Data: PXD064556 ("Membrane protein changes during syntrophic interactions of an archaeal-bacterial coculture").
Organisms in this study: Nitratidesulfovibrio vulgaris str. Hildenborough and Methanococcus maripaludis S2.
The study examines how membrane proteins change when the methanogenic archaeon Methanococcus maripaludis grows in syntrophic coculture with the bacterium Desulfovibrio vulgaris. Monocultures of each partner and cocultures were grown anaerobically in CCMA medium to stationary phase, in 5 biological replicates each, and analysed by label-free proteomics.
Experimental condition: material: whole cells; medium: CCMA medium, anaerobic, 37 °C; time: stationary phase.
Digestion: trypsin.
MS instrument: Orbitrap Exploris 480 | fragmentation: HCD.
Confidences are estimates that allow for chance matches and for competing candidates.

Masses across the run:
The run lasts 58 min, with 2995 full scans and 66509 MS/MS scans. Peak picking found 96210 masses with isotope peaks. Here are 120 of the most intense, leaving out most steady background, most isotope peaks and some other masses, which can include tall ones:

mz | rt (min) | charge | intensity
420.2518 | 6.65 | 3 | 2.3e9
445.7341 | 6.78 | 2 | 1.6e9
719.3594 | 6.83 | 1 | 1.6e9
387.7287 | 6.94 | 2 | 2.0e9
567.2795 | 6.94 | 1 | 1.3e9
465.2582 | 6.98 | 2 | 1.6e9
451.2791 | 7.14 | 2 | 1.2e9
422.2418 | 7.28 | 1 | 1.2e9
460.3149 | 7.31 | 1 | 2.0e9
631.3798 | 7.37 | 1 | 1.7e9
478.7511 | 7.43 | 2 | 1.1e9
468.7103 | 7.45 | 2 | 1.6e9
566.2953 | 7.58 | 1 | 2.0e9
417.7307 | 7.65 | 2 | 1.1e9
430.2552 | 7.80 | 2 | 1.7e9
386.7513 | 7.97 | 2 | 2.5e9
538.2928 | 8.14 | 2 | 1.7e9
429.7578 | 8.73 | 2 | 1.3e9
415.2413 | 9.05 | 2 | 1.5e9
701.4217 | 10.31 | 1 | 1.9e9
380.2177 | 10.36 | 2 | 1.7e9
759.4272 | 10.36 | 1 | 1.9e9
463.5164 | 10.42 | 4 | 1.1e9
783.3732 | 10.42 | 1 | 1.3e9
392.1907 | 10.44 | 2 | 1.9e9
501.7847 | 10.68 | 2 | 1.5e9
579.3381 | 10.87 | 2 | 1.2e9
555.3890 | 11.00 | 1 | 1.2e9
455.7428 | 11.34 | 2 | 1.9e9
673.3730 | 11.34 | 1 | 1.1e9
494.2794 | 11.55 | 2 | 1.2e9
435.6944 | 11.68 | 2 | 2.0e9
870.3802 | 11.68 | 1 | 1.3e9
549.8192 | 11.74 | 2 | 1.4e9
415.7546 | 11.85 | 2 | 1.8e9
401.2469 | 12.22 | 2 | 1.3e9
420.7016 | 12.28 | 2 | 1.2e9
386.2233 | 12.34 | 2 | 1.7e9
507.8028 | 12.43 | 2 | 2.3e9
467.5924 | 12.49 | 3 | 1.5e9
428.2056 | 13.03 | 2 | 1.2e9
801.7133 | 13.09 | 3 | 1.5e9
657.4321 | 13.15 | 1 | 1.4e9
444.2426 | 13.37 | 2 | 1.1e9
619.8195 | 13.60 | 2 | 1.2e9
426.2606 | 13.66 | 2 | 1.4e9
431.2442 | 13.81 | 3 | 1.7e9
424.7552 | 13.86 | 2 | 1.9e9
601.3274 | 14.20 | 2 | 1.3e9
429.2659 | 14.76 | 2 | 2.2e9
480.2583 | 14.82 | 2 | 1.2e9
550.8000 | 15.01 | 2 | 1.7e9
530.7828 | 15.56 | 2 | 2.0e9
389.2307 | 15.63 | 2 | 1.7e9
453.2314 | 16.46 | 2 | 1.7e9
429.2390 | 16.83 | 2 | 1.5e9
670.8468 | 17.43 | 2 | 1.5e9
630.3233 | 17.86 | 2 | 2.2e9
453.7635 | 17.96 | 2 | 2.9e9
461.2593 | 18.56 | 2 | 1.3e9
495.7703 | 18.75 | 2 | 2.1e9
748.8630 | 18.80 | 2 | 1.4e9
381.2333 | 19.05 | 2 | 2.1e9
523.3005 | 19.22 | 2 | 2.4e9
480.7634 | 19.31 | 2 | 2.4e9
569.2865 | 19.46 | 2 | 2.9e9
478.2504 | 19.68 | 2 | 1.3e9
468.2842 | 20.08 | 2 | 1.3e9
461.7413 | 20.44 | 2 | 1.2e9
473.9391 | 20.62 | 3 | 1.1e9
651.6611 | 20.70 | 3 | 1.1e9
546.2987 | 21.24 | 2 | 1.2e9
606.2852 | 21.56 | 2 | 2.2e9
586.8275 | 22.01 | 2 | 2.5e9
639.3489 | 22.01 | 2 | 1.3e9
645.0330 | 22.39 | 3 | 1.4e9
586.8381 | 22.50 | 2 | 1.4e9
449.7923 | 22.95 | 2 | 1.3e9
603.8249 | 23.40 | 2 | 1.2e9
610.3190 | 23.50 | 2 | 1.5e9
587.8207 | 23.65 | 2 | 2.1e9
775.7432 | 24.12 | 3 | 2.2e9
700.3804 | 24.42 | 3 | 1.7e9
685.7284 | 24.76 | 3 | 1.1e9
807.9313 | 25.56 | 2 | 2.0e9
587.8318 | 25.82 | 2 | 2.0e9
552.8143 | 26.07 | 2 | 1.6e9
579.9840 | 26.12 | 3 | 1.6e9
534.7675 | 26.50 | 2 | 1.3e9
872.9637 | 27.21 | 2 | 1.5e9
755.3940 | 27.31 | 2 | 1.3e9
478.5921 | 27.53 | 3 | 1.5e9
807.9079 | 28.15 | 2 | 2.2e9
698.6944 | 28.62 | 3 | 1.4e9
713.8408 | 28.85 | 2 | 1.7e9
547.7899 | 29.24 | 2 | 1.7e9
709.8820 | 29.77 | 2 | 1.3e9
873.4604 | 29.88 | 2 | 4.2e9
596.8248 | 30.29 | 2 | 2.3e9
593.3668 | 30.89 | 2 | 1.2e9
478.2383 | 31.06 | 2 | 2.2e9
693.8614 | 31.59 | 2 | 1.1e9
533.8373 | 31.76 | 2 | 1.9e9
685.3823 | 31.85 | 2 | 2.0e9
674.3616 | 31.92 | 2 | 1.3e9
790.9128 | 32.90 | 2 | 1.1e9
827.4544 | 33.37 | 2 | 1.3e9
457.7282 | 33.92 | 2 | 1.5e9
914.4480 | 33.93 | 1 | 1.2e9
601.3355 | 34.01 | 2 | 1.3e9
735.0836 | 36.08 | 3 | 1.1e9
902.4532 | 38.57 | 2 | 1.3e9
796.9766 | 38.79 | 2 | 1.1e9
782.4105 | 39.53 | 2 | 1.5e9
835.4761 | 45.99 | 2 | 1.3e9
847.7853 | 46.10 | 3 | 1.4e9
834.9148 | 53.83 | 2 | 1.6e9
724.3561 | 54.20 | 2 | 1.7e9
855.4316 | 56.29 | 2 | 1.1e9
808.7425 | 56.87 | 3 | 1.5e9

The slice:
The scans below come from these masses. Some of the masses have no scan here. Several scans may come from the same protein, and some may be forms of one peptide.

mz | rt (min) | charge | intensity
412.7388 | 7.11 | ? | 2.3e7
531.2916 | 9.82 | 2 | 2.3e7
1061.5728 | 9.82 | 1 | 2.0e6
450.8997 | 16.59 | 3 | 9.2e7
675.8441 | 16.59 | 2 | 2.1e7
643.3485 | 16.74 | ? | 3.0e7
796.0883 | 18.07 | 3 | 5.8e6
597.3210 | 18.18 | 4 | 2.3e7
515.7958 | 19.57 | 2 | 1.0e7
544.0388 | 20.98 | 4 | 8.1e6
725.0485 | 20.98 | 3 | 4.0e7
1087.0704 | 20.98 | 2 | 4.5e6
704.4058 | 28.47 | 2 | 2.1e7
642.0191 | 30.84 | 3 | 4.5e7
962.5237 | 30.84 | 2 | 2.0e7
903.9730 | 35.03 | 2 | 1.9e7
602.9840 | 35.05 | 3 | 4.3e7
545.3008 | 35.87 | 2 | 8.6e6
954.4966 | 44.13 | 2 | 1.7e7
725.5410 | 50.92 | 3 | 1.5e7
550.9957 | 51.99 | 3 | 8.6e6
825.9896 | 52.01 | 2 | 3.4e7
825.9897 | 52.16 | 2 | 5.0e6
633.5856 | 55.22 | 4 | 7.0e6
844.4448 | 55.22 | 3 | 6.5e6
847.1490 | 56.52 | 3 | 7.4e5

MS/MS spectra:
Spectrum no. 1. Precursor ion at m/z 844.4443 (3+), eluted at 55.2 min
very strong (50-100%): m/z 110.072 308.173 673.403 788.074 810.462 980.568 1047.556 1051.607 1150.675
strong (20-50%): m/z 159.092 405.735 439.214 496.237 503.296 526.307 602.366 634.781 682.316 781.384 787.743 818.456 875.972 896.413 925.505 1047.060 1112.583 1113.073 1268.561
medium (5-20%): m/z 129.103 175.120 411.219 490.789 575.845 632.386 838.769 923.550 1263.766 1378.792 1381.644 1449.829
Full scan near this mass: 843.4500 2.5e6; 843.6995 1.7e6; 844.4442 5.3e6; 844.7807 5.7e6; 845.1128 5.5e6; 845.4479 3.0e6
ID: IGHMGWVDWADIVAGLHAVASGLR (prob. 0.99)
Fragment ions:
175.120  y1+ +R
503.296  y5+
602.366  y6+ +V
673.403  y7+ +A
810.462  y8+ +H
405.735  y8++
923.550  y9+ +L
980.568  y10+ +G
490.789  y10++
1051.607  y11+ +A
526.307  y11++
1150.675  y12+ +V
575.845  y12++
1263.766  y13+ +I
632.386  y13++
1378.792  y14+ +D
1449.829  y15+ +A
818.456  y16++ +W
875.972  y17++ +D
925.505  y18++ +V
1047.060  y20++ +GW
1112.583  y21++ +M
787.743  y22+++ +H
308.173  b3+ +IGH
439.214  b4+ +M
496.237  b5+ +G
682.316  b6+ +W
781.384  b7+ +V
896.413  b8+ +D
1268.561  b11+ +WAD
634.781  b11++
1381.644  b12+ +I
411.219  a4+
838.769  prec-NH3+++
110.072  imm(H)
159.092  imm(W)
788.074  y22+++ iso1
1047.556  y20++ iso1

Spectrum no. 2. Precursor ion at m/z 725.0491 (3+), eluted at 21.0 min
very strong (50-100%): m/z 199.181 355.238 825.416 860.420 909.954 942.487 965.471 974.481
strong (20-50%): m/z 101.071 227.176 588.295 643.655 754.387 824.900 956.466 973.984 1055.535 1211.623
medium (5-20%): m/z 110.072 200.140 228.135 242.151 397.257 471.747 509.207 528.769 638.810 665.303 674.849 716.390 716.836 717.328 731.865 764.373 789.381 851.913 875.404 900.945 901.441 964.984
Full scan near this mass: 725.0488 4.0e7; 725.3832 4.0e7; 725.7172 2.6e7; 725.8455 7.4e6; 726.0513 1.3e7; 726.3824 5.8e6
ID: LLQVAADNHGVVMAGGQDHLK (prob. 0.99)
Fragment ions:
397.257  y3+ +HLK
754.387  y7+
825.416  y8+ +A
956.466  y9+ +M
1055.535  y10+ +V
1211.623  y12+ +GV
731.865  y14++ +NH
789.381  y15++ +D
824.900  y16++ +A
860.420  y17++ +A
909.954  y18++ +V
973.984  y19++ +Q
227.176  b2+ +LL
355.238  b3+ +Q
851.913  y17-NH3++
900.945  y18-H2O++
901.441  y18-NH3++
964.984  y19-H2O++
965.471  y19-NH3++
199.181  a2+
200.140  int(QV-CO)
228.135  int(QV)
242.151  int(LQ)
101.071  imm(Q)
110.072  imm(H)
974.481  y19++ iso1

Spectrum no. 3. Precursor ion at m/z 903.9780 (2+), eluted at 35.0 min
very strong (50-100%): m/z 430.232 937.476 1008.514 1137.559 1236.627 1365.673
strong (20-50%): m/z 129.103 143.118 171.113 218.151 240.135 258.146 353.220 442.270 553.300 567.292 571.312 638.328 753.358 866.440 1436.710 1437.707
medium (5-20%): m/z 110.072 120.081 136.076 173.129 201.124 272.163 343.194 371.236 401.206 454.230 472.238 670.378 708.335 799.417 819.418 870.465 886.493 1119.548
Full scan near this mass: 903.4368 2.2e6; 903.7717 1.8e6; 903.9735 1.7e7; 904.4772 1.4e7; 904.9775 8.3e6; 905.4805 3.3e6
ID: AVSLAEVEAALDAHPDAK (prob. 0.90)
Fragment ions:
218.151  y2+ +AK
430.232  y4+ +PD
567.292  y5+ +H
638.328  y6+ +A
753.358  y7+ +D
866.440  y8+ +L
937.476  y9+ +A
1008.514  y10+ +A
1137.559  y11+ +E
1236.627  y12+ +V
1365.673  y13+ +E
1436.710  y14+ +A
171.113  b2+ +AV
258.146  b3+ +S
442.270  b5+ +LA
571.312  b6+ +E
670.378  b7+ +V
799.417  b8+ +E
870.465  b9+ +A
129.103  y1-H2O+
201.124  y2-NH3+
1119.548  y11-H2O+
240.135  b3-H2O+
353.220  b4-H2O+
553.300  b6-H2O+
143.118  a2+
272.163  int(SLA)
401.206  int(SLAE)
110.072  imm(H)
1437.707  y14+ iso1

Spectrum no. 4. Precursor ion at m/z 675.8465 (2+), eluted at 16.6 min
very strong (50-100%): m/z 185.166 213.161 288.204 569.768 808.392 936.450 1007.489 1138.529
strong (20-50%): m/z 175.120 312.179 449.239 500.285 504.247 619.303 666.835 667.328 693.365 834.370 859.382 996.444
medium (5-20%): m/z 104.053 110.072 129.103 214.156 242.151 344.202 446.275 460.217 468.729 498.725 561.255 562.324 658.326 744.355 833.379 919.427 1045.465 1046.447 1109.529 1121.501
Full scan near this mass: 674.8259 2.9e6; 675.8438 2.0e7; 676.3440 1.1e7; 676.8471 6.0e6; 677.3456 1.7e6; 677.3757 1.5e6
ID: LVMAQDMIHHR (prob. 0.99)
Fragment ions:
175.120  y1+ +R
312.179  y2+ +H
449.239  y3+ +H
562.324  y4+ +I
693.365  y5+ +M
808.392  y6+ +D
936.450  y7+ +Q
468.729  y7++
1007.489  y8+ +A
504.247  y8++
1138.529  y9+ +M
569.768  y9++
619.303  y10++ +V
213.161  b2+ +LV
344.202  b3+ +M
658.326  b6+ +AQD
919.427  y7-NH3+
460.217  y7-NH3++
1121.501  y9-NH3+
561.255  y9-NH3++
185.166  a2+
666.835  prec-H2O++
667.328  prec-NH3++
104.053  imm(M)
110.072  imm(H)

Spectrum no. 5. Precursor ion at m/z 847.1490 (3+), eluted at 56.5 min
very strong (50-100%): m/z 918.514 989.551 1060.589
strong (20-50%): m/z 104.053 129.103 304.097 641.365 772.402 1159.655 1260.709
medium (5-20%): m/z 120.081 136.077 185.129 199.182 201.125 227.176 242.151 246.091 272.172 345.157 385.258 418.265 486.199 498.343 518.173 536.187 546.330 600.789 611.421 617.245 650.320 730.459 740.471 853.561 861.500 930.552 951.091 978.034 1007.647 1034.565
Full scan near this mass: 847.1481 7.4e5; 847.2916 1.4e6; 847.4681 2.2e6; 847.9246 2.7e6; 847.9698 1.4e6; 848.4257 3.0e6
ID: no reliable match
Several fragments fit a peptide of similar m/z: NMVQAQKLWDALQAEGMKLDYVIEILLPR [z=4] - b2+ 246.091, y2+ 272.172, b3+ 345.157, y3+ 385.258, y4+ 498.343, y5+ 611.421, y6+ 740.471

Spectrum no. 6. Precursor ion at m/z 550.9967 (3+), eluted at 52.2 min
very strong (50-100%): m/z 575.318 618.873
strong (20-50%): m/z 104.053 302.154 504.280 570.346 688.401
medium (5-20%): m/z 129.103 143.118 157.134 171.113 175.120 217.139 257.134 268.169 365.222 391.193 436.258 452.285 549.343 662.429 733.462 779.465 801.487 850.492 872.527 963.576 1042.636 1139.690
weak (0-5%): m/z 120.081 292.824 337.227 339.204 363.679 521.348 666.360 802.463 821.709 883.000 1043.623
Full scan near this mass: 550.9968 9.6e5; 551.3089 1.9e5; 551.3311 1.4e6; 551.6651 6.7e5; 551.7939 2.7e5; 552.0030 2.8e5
ID: GLMLPPGLALIALSER (prob. 0.99)
Fragment ions:
175.120  y1+ +R
391.193  y3+ +SE
504.280  y4+ +L
575.318  y5+ +A
688.401  y6+ +I
801.487  y7+ +L
872.527  y8+ +A
1042.636  y10+ +GL
1139.690  y11+ +P
570.346  y11++
618.873  y12++ +P
171.113  b2+ +GL
302.154  b3+ +M
666.360  b7+
850.492  b9+ +LA
963.576  b10+ +L
143.118  a2+
268.169  int(PGL)
339.204  int(PGLA)
365.222  int(LPPG)
436.258  int(PPGLA)
549.343  int(PPGLAL)
104.053  imm(M)

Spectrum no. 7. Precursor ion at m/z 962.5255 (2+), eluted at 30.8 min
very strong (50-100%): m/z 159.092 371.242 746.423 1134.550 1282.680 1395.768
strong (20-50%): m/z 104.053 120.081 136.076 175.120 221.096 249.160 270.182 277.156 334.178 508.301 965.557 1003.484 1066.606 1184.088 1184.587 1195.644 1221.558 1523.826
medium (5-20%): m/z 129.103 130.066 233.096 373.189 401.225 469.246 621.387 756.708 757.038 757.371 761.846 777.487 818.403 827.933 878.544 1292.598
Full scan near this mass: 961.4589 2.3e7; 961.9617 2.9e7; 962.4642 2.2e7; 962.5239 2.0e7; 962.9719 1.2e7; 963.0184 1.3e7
ID: GVLMQLSETSTGVLHPVR (prob. 0.99)
Fragment ions:
175.120  y1+ +R
371.242  y3+ +PV
508.301  y4+ +H
621.387  y5+ +L
965.557  y9+
1066.606  y10+ +T
1195.644  y11+ +E
1282.680  y12+ +S
1395.768  y13+ +L
1523.826  y14+ +Q
827.933  y15++ +M
270.182  b3+ +GVL
401.225  b4+ +M
129.103  a2+
104.053  imm(M)

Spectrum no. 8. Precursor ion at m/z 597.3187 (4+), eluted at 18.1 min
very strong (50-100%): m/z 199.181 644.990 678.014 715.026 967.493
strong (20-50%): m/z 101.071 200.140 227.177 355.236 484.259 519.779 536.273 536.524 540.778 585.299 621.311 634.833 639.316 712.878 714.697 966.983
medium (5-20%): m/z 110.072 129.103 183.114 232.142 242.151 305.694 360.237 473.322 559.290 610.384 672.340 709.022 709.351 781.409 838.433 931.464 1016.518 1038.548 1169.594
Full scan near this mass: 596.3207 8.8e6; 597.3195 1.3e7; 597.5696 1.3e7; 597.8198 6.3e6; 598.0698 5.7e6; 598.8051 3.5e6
Against scan 2, the neutral mass is about 213.12 Da heavier. Shared peaks include that scan's b2+ and b3+. Shifted by that mass, divided by the ion's charge: that scan's y3+ to 610.384 (y5+ here), y8+ to 1038.548 (y10+ here), y9+ to 1169.594 (y11+ here), y14++ to 838.433 (y16++ here), y16++ to 931.464 (y18++ here).
ID: LLQVAADNHGVVMAGGQDHLKGR (prob. 0.99)
Fragment ions:
232.142  y2+ +GR
360.237  y3+ +K
473.322  y4+ +L
610.384  y5+ +H
305.694  y5++
484.259  y9++
1038.548  y10+ +A
519.779  y10++
1169.594  y11+ +M
585.299  y11++
634.833  y12++ +V
712.878  y14++ +GV
781.409  y15++ +H
838.433  y16++ +N
559.290  y16+++
931.464  y18++ +AD
621.311  y18+++
966.983  y19++ +A
644.990  y19+++
1016.518  y20++ +V
678.014  y20+++
540.778  y21++++ +Q
227.177  b2+ +LL
355.236  b3+ +Q
199.181  a2+
242.151  int(LQ)
101.071  imm(Q)
110.072  imm(H)
967.493  y19++ iso1

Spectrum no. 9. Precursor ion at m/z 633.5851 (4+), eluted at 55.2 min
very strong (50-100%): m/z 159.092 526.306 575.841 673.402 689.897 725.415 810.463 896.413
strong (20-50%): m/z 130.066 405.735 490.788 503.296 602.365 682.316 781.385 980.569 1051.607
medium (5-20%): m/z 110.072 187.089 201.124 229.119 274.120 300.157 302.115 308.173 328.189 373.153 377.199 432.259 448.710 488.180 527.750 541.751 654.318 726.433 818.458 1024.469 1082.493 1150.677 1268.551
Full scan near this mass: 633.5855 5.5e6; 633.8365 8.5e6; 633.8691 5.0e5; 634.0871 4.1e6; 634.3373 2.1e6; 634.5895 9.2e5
The same neutral mass as scan 1, at another charge and at about the same time. Recurring here: scan 1's y8++, y10+, y10++, y11+, y11++, y12+, y12++ and y16++.
ID: IGHMGWVDWADIVAGLHAVASGLR (prob. 0.99)
Fragment ions:
432.259  y4+
503.296  y5+ +A
602.365  y6+ +V
673.402  y7+ +A
810.463  y8+ +H
405.735  y8++
980.569  y10+ +GL
490.788  y10++
1051.607  y11+ +A
526.306  y11++
1150.677  y12+ +V
575.841  y12++
689.897  y14++ +DI
725.415  y15++ +A
818.458  y16++ +W
308.173  b3+ +IGH
682.316  b6+ +MGW
781.385  b7+ +V
896.413  b8+ +D
448.710  b8++
1082.493  b9+ +W
541.751  b9++
1268.551  b11+ +AD
654.318  a6+
201.124  int(DI-CO)
229.119  int(DI)
274.120  int(DW-CO)
300.157  int(ADI)
302.115  int(DW)
328.189  int(DIV)
373.153  int(DWA)
488.180  int(DWAD)
110.072  imm(H)
159.092  imm(W)

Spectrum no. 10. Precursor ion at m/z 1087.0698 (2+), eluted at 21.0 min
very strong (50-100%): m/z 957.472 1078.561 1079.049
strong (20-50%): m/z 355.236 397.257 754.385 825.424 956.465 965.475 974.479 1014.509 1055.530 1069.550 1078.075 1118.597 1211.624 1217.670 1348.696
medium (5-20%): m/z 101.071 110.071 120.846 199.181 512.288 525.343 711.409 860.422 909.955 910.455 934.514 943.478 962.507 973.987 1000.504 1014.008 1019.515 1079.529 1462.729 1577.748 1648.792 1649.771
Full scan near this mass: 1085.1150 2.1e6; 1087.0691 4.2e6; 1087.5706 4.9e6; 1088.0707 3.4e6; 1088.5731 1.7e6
The same neutral mass as scan 2, in a different charge state and at about the same time. The peaks in common include that scan's y7+, y8+, y9+, y10+, y12+, y17++, y18++ and y19++.
ID: LLQVAADNHGVVMAGGQDHLK (prob. 0.99)
Fragment ions:
397.257  y3+ +HLK
512.288  y4+ +D
754.385  y7+ +GGQ
825.424  y8+ +A
956.465  y9+ +M
1055.530  y10+ +V
1211.624  y12+ +GV
1462.729  y14+ +NH
1577.748  y15+ +D
1648.792  y16+ +A
860.422  y17++ +A
909.955  y18++ +V
973.987  y19++ +Q
355.236  b3+ +LLQ
525.343  b5+ +VA
711.409  b7+ +AD
962.507  b9+ +NH
1019.515  b10+ +G
1118.597  b11+ +V
1217.670  b12+ +V
1348.696  b13+ +M
957.472  b19++
1014.008  b20++ +L
965.475  y19-NH3++
199.181  a2+
934.514  a9+
1078.075  prec-H2O++
1078.561  prec-NH3++
101.071  imm(Q)
110.071  imm(H)
910.455  y18++ iso1
1014.509  b20++ iso1

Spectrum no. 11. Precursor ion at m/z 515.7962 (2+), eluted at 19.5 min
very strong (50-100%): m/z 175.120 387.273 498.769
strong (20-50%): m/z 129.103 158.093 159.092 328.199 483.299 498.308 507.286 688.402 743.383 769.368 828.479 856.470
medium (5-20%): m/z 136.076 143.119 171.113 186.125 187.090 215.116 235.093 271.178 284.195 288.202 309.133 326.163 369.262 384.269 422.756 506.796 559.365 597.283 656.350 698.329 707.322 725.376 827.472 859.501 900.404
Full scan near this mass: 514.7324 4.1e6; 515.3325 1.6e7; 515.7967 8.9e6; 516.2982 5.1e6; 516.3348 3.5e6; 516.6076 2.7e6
ID: WREIASLR (prob. 0.99)
Fragment ions:
175.120  y1+ +R
288.202  y2+ +L
559.365  y5+ +IAS
688.402  y6+ +E
422.756  y7++ +R
656.350  b5+
743.383  b6+ +S
856.470  b7+ +L
158.093  y1-NH3+
271.178  y2-NH3+
827.472  y7-NH3+
326.163  b2-NH3+
725.376  b6-H2O+
828.479  a7+
506.796  prec-H2O++
507.286  prec-NH3++
159.092  imm(W)
Probably mixed in: MMATYAMGR [z=2] - y5+ 597.283, y6+ 698.329, y7+ 769.368, y8+ 900.404

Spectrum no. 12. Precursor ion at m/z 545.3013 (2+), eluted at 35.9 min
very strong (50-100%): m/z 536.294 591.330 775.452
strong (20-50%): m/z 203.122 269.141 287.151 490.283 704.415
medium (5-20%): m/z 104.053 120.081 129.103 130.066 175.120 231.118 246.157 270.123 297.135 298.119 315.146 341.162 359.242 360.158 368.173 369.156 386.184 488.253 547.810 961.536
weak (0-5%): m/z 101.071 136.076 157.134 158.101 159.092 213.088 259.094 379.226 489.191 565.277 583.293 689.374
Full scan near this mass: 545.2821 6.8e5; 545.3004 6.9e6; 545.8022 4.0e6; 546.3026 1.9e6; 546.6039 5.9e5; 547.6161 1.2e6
ID: QWALTMLAR (prob. 0.99)
Fragment ions:
175.120  y1+ +R
246.157  y2+ +A
359.242  y3+ +L
490.283  y4+ +M
591.330  y5+ +T
704.415  y6+ +L
775.452  y7+ +A
961.536  y8+ +W
315.146  b2+ +QW
386.184  b3+ +A
379.226  y7-H2O++
297.135  b2-H2O+
298.119  b2-NH3+
368.173  b3-H2O+
369.156  b3-NH3+
583.293  b5-NH3+
101.071  a1+
287.151  a2+
536.294  prec-H2O++
104.053  imm(M)
159.092  imm(W)

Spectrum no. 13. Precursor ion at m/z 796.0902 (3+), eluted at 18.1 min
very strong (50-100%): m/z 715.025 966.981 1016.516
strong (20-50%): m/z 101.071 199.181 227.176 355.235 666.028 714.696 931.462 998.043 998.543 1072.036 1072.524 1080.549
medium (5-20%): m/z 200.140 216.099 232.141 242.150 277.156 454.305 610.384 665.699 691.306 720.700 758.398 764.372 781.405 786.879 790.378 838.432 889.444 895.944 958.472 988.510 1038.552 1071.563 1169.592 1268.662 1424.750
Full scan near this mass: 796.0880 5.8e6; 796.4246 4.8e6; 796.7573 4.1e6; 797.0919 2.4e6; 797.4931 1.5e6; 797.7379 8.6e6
Same neutral mass as scan 8, at another charge and at about the same time. Recurring here: scan 8's y5+, y10+, y11+, y15++, y16++, y18++, y19++ and y20++.
ID: LLQVAADNHGVVMAGGQDHLKGR (prob. 0.99)
Fragment ions:
232.141  y2+ +GR
610.384  y5+ +HLK
1038.552  y10+
1169.592  y11+ +M
1268.662  y12+ +V
1424.750  y14+ +GV
781.405  y15++ +H
838.432  y16++ +N
895.944  y17++ +D
931.462  y18++ +A
966.981  y19++ +A
1016.516  y20++ +V
1080.549  y21++ +Q
720.700  y21+++
227.176  b2+ +LL
355.235  b3+ +Q
454.305  b4+ +V
958.472  y19-NH3++
1072.036  y21-NH3++
758.398  b16-H2O++
199.181  a2+
242.150  int(LQ)
101.071  imm(Q)

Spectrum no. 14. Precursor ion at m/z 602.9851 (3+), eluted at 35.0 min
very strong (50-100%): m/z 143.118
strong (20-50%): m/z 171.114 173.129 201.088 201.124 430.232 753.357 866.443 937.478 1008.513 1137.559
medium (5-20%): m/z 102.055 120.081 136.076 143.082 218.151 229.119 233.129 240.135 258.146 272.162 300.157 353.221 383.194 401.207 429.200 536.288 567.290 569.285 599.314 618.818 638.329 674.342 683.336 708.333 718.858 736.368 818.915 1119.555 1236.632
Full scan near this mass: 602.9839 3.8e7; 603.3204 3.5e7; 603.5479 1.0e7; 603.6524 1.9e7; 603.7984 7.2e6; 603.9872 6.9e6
Same neutral mass as scan 3, at another charge and at about the same time. The peaks in common include that scan's y5+, y6+, y7+, y8+, y9+, y10+, y11+ and y12+.
ID: AVSLAEVEAALDAHPDAK (prob. 0.99)
Fragment ions:
218.151  y2+ +AK
430.232  y4+ +PD
567.290  y5+ +H
638.329  y6+ +A
753.357  y7+ +D
866.443  y8+ +L
937.478  y9+ +A
1008.513  y10+ +A
1137.559  y11+ +E
569.285  y11++
1236.632  y12+ +V
618.818  y12++
683.336  y13++ +E
718.858  y14++ +A
818.915  y16++ +SL
171.114  b2+ +AV
258.146  b3+ +S
201.124  y2-NH3+
1119.555  y11-H2O+
240.135  b3-H2O+
353.221  b4-H2O+
143.118  a2+
143.082  int(AA)
201.088  int(AE)
229.119  int(EV)
272.162  int(SLA)
300.157  int(AEV)
401.207  int(SLAE)
429.200  int(AEVE)
102.055  imm(E)

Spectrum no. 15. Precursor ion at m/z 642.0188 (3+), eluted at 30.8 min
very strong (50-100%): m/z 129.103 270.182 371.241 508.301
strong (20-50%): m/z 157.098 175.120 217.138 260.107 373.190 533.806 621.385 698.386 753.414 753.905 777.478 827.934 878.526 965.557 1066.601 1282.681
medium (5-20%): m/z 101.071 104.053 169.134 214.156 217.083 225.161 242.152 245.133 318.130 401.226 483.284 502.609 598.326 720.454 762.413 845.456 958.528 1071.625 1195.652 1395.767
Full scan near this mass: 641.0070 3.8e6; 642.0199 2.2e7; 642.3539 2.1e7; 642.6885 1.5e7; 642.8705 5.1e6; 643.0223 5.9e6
The same neutral mass as scan 7, at another charge and at about the same time. Recurring here: scan 7's y4+, y5+, y9+, y10+, y11+, y12+, y13+ and y15++.
ID: GVLMQLSETSTGVLHPVR (prob. 0.99)
Fragment ions:
175.120  y1+ +R
371.241  y3+ +PV
508.301  y4+ +H
621.385  y5+ +L
720.454  y6+ +V
777.478  y7+ +G
878.526  y8+ +T
965.557  y9+ +S
483.284  y9++
1066.601  y10+ +T
533.806  y10++
1195.652  y11+ +E
598.326  y11++
1282.681  y12+ +S
1395.767  y13+ +L
698.386  y13++
762.413  y14++ +Q
827.934  y15++ +M
157.098  b2+ +GV
270.182  b3+ +L
401.226  b4+ +M
753.414  y14-H2O++
753.905  y14-NH3++
129.103  a2+
214.156  int(QL-CO)
217.083  int(SE)
217.138  int(LM-CO)
242.152  int(QL)
245.133  int(LM)
260.107  int(MQ)
318.130  int(SET)
373.190  int(LMQ)
101.071  imm(Q)
104.053  imm(M)

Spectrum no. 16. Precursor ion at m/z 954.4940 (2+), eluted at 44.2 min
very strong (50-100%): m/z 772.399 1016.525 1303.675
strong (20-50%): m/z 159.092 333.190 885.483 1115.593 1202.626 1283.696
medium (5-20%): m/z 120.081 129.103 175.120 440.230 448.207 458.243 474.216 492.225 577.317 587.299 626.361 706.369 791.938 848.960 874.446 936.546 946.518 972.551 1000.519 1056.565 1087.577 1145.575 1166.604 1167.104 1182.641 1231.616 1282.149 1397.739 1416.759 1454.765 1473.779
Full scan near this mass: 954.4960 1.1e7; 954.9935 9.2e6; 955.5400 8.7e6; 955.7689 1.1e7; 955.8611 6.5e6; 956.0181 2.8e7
ID: FTWGLTSVMLPAGVDGTR (prob. 0.99)
Fragment ions:
175.120  y1+ +R
333.190  y3+ +GT
772.399  y8+
885.483  y9+ +L
1016.525  y10+ +M
1115.593  y11+ +V
1202.626  y12+ +S
1303.675  y13+ +T
1416.759  y14+ +L
1473.779  y15+ +G
492.225  b4+
474.216  b4-H2O+
587.299  b5-H2O+
874.446  b8-H2O+
458.243  int(TWGL)
120.081  imm(F)
159.092  imm(W)

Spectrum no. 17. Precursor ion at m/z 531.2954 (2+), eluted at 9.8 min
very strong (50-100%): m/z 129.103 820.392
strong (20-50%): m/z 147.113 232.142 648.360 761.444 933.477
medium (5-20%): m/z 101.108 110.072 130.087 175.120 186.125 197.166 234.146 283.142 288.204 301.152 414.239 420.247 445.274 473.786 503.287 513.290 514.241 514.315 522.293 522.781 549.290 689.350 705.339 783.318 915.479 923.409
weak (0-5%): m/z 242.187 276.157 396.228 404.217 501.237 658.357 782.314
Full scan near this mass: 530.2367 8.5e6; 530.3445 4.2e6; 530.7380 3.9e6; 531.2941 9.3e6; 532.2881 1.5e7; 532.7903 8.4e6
ID: KLMGEVQEK (prob. 0.90)
Fragment ions:
147.113  y1+ +K
276.157  y2+ +E
404.217  y3+ +Q
503.287  y4+ +V
689.350  y6+ +GE
820.392  y7+ +M
933.477  y8+ +L
242.187  b2+ +KL
658.357  b6+
129.103  y1-H2O+
130.087  y1-NH3+
101.108  a1+
522.781  prec-NH3++
Probably mixed in: DGKIVESVSK [z=2] - y2+ 234.146, b3+ 301.152, b4+ 414.239, y4+ 420.247, y5+ 549.290, y6+ 648.360, y7+ 761.444, b9+ 915.479

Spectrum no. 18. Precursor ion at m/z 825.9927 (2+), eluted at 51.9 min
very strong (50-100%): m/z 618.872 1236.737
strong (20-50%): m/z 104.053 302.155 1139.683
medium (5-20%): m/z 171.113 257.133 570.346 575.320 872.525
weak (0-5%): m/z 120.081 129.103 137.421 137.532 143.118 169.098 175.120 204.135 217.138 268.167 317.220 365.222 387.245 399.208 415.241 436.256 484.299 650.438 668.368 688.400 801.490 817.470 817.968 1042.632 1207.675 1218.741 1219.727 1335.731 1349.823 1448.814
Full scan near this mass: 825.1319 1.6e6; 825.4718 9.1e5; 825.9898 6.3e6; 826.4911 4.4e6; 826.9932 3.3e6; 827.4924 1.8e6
The same neutral mass as scan 6, at another charge and at about the same time. Shared peaks include scan 6's y5+, y6+, y7+, y8+, y10+, y11+, y11++ and y12++.
ID: GLMLPPGLALIALSER (prob. 0.99)
Fragment ions:
175.120  y1+ +R
575.320  y5+
688.400  y6+ +I
801.490  y7+ +L
872.525  y8+ +A
1042.632  y10+ +GL
1139.683  y11+ +P
570.346  y11++
1236.737  y12+ +P
618.872  y12++
1349.823  y13+ +L
171.113  b2+ +GL
302.155  b3+ +M
415.241  b4+ +L
484.299  y9-H2O++
143.118  a2+
387.245  a4+
817.470  prec-NH3++
268.167  int(PGL)
365.222  int(LPPG)
436.256  int(PPGLA)
104.053  imm(M)
817.968  prec-NH3++ iso1

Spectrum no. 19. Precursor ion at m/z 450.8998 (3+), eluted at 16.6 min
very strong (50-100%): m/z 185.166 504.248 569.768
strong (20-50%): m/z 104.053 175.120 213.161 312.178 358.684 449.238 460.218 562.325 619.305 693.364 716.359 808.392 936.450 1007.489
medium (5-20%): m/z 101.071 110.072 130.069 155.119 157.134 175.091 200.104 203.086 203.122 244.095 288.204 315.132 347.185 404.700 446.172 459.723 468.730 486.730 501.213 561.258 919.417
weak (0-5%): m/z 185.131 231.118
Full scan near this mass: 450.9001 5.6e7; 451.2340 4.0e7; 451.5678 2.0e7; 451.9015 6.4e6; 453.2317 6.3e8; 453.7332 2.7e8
Same neutral mass as scan 4, in a different charge state and at about the same time. Recurring here: scan 4's y5+, y6+, y7+, y7++, y8+, y8++, y9++ and y10++.
ID: LVMAQDMIHHR (prob. 0.99)
Fragment ions:
175.120  y1+ +R
312.178  y2+ +H
449.238  y3+ +H
562.325  y4+ +I
693.364  y5+ +M
347.185  y5++
808.392  y6+ +D
404.700  y6++
936.450  y7+ +Q
468.730  y7++
1007.489  y8+ +A
504.248  y8++
569.768  y9++ +M
619.305  y10++ +V
213.161  b2+ +LV
919.417  y7-NH3+
459.723  y7-H2O++
460.218  y7-NH3++
561.258  y9-NH3++
185.166  a2+
175.091  int(MA-CO)
200.104  int(AQ)
203.086  int(MA)
203.122  int(VM-CO)
231.118  int(VM)
244.095  int(QD)
315.132  int(AQD)
446.172  int(MAQD)
101.071  imm(Q)
104.053  imm(M)
110.072  imm(H)

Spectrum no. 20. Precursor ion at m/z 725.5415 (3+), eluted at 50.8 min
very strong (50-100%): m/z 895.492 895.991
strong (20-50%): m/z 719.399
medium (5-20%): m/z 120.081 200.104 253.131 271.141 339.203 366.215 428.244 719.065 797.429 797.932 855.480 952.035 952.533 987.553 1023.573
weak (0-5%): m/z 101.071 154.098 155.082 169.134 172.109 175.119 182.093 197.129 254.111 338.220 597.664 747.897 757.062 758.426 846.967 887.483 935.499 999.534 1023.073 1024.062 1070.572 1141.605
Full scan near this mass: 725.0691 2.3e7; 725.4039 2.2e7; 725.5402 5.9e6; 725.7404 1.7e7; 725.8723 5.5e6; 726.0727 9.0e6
ID: no peptide assigned

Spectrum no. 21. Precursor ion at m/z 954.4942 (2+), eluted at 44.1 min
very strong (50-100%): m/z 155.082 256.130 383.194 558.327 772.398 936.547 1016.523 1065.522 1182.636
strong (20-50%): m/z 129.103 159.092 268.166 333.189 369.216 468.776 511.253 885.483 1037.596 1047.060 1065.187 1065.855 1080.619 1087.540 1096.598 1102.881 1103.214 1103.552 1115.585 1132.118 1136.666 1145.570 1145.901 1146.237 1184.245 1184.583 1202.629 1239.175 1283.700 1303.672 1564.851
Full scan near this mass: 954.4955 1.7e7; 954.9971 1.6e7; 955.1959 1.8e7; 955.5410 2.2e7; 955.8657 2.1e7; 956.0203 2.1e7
The same precursor as scan 16 and at about the same time. Shared peaks include scan 16's y3+, y8+, y9+, y10+, y11+, y12+ and y13+.
ID: FTWGLTSVMLPAGVDGTR (prob. 0.90)
Fragment ions:
333.189  y3+ +GTR
772.398  y8+
885.483  y9+ +L
1016.523  y10+ +M
1115.585  y11+ +V
1202.629  y12+ +S
1303.672  y13+ +T
159.092  imm(W)
Probably mixed in: ATTILTAVADDVKAEDIVTPGHIFPLR [z=3] - y8+ 936.547, y9+ 1037.596, y10+ 1136.666, y14+ 1564.851

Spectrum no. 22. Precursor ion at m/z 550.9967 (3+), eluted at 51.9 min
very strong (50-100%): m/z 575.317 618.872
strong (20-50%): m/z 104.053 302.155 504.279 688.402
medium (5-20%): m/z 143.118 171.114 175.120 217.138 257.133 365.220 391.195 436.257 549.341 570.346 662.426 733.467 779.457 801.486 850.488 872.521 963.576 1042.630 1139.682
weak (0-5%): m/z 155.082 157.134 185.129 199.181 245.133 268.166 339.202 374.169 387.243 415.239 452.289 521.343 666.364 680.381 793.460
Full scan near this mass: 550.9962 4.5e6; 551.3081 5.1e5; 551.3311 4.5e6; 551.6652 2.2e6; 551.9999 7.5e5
The same precursor as scan 6 and at about the same time. The peaks in common include that scan's y5+, y6+, y7+, y8+, y10+, y11+, y11++ and y12++.
ID: GLMLPPGLALIALSER (prob. 0.99)
Fragment ions:
175.120  y1+ +R
391.195  y3+ +SE
504.279  y4+ +L
575.317  y5+ +A
688.402  y6+ +I
801.486  y7+ +L
872.521  y8+ +A
1042.630  y10+ +GL
1139.682  y11+ +P
570.346  y11++
618.872  y12++ +P
171.114  b2+ +GL
302.155  b3+ +M
415.239  b4+ +L
666.364  b7+ +PPG
779.457  b8+ +L
850.488  b9+ +A
963.576  b10+ +L
374.169  y3-NH3+
143.118  a2+
387.243  a4+
155.082  int(PG)
157.134  int(LA-CO)
185.129  int(LA)
217.138  int(LM-CO)
245.133  int(LM)
268.166  int(PGL)
339.202  int(PGLA)
365.220  int(LPPG)
436.257  int(PPGLA)
452.289  int(PGLAL)
549.341  int(PPGLAL)
104.053  imm(M)

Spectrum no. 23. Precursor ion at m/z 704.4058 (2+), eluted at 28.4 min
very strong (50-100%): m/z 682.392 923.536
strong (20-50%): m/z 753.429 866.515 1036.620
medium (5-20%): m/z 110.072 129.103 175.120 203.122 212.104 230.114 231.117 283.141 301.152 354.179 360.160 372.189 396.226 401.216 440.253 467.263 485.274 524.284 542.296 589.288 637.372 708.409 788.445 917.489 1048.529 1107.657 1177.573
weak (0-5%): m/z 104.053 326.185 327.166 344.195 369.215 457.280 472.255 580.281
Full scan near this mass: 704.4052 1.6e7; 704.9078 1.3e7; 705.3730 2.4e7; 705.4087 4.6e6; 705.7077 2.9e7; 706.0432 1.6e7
ID: AGTAALGLAPLAPER (prob. 0.99)
Fragment ions:
175.120  y1+ +R
401.216  y3+ +PE
472.255  y4+ +A
682.392  y6+ +PL
753.429  y7+ +A
866.515  y8+ +L
923.536  y9+ +G
1036.620  y10+ +L
1107.657  y11+ +A
230.114  b3+ +AGT
301.152  b4+ +A
372.189  b5+ +A
485.274  b6+ +L
542.296  b7+ +G
212.104  b3-H2O+
283.141  b4-H2O+
354.179  b5-H2O+
467.263  b6-H2O+
524.284  b7-H2O+
637.372  b8-H2O+
708.409  b9-H2O+
344.195  a5+
457.280  a6+
Probably mixed in: MVEMEGWLKER [z=2] - b2+ 231.117, b3+ 360.160, y6+ 788.445, y7+ 917.489, y8+ 1048.529, y9+ 1177.573

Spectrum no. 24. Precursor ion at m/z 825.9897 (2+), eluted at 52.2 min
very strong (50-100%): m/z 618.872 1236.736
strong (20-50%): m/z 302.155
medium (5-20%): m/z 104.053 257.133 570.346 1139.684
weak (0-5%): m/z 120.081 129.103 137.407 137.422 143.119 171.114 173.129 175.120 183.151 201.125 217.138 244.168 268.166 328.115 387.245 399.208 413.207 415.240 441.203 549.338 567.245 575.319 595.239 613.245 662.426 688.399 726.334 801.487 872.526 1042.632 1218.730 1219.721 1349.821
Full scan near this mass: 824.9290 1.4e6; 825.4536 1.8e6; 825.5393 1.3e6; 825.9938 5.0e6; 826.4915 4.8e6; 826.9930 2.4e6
The same neutral mass as scan 6, in a different charge state and at about the same time. The peaks in common include scan 6's y5+, y6+, y7+, y8+, y10+, y11+, y11++ and y12++.
ID: GLMLPPGLALIALSER (prob. 0.99)
Fragment ions:
175.120  y1+ +R
575.319  y5+
688.399  y6+ +I
801.487  y7+ +L
872.526  y8+ +A
1042.632  y10+ +GL
1139.684  y11+ +P
570.346  y11++
1236.736  y12+ +P
618.872  y12++
1349.821  y13+ +L
171.114  b2+ +GL
302.155  b3+ +M
415.240  b4+ +L
1218.730  y12-H2O+
1219.721  y12-NH3+
143.119  a2+
387.245  a4+
173.129  int(LS-CO)
201.125  int(LS)
268.166  int(PGL)
104.053  imm(M)

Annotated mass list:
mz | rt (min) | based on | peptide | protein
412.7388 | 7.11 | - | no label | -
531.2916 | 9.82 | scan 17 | KLMGEVQEK | Aminotransferase, class V (Q72ES5)
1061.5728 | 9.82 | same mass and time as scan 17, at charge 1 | KLMGEVQEK | Aminotransferase, class V (Q72ES5)
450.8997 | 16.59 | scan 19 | LVMAQDMIHHR | Aminotransferase, class V (Q72ES5)
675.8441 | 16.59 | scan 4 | LVMAQDMIHHR | Aminotransferase, class V (Q72ES5)
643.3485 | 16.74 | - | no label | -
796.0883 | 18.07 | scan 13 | LLQVAADNHGVVMAGGQDHLKGR | Aminotransferase, class V (Q72ES5)
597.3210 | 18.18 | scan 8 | LLQVAADNHGVVMAGGQDHLKGR | Aminotransferase, class V (Q72ES5)
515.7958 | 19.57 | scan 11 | WREIASLR | Aminotransferase, class V (Q72ES5)
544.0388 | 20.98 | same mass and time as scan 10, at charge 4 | LLQVAADNHGVVMAGGQDHLK | Aminotransferase, class V (Q72ES5)
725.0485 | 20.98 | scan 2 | LLQVAADNHGVVMAGGQDHLK | Aminotransferase, class V (Q72ES5)
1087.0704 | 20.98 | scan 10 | LLQVAADNHGVVMAGGQDHLK | Aminotransferase, class V (Q72ES5)
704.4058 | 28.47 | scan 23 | AGTAALGLAPLAPER | Aminotransferase, class V (Q72ES5)
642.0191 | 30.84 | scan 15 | GVLMQLSETSTGVLHPVR | Aminotransferase, class V (Q72ES5)
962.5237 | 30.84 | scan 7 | GVLMQLSETSTGVLHPVR | Aminotransferase, class V (Q72ES5)
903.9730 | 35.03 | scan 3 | AVSLAEVEAALDAHPDAK | Aminotransferase, class V (Q72ES5)
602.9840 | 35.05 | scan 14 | AVSLAEVEAALDAHPDAK | Aminotransferase, class V (Q72ES5)
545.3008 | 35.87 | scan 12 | QWALTMLAR | Aminotransferase, class V (Q72ES5)
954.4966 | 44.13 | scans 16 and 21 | FTWGLTSVMLPAGVDGTR | Aminotransferase, class V (Q72ES5)
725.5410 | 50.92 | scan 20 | no label | -
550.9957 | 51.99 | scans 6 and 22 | GLMLPPGLALIALSER | Aminotransferase, class V (Q72ES5)
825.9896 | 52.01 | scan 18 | GLMLPPGLALIALSER | Aminotransferase, class V (Q72ES5)
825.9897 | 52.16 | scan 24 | GLMLPPGLALIALSER | Aminotransferase, class V (Q72ES5)
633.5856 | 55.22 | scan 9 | IGHMGWVDWADIVAGLHAVASGLR | Aminotransferase, class V (Q72ES5)
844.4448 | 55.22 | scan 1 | IGHMGWVDWADIVAGLHAVASGLR | Aminotransferase, class V (Q72ES5)
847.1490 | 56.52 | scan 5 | no label | -

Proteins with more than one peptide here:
- Scans 1, 2, 3, 4, 6, 7, 8, 9, 10, 11, 12, 13, 14, 15, 16, 17, 18, 19, 21, 22, 23 and 24: 12 peptides of Aminotransferase, class V (DVU_0494, Q72ES5, Nitratidesulfovibrio vulgaris). These scans cover residues 21-31, 37-45, 93-100, 114-149, 192-207, 267-331 and 335-358 of its 389 residues.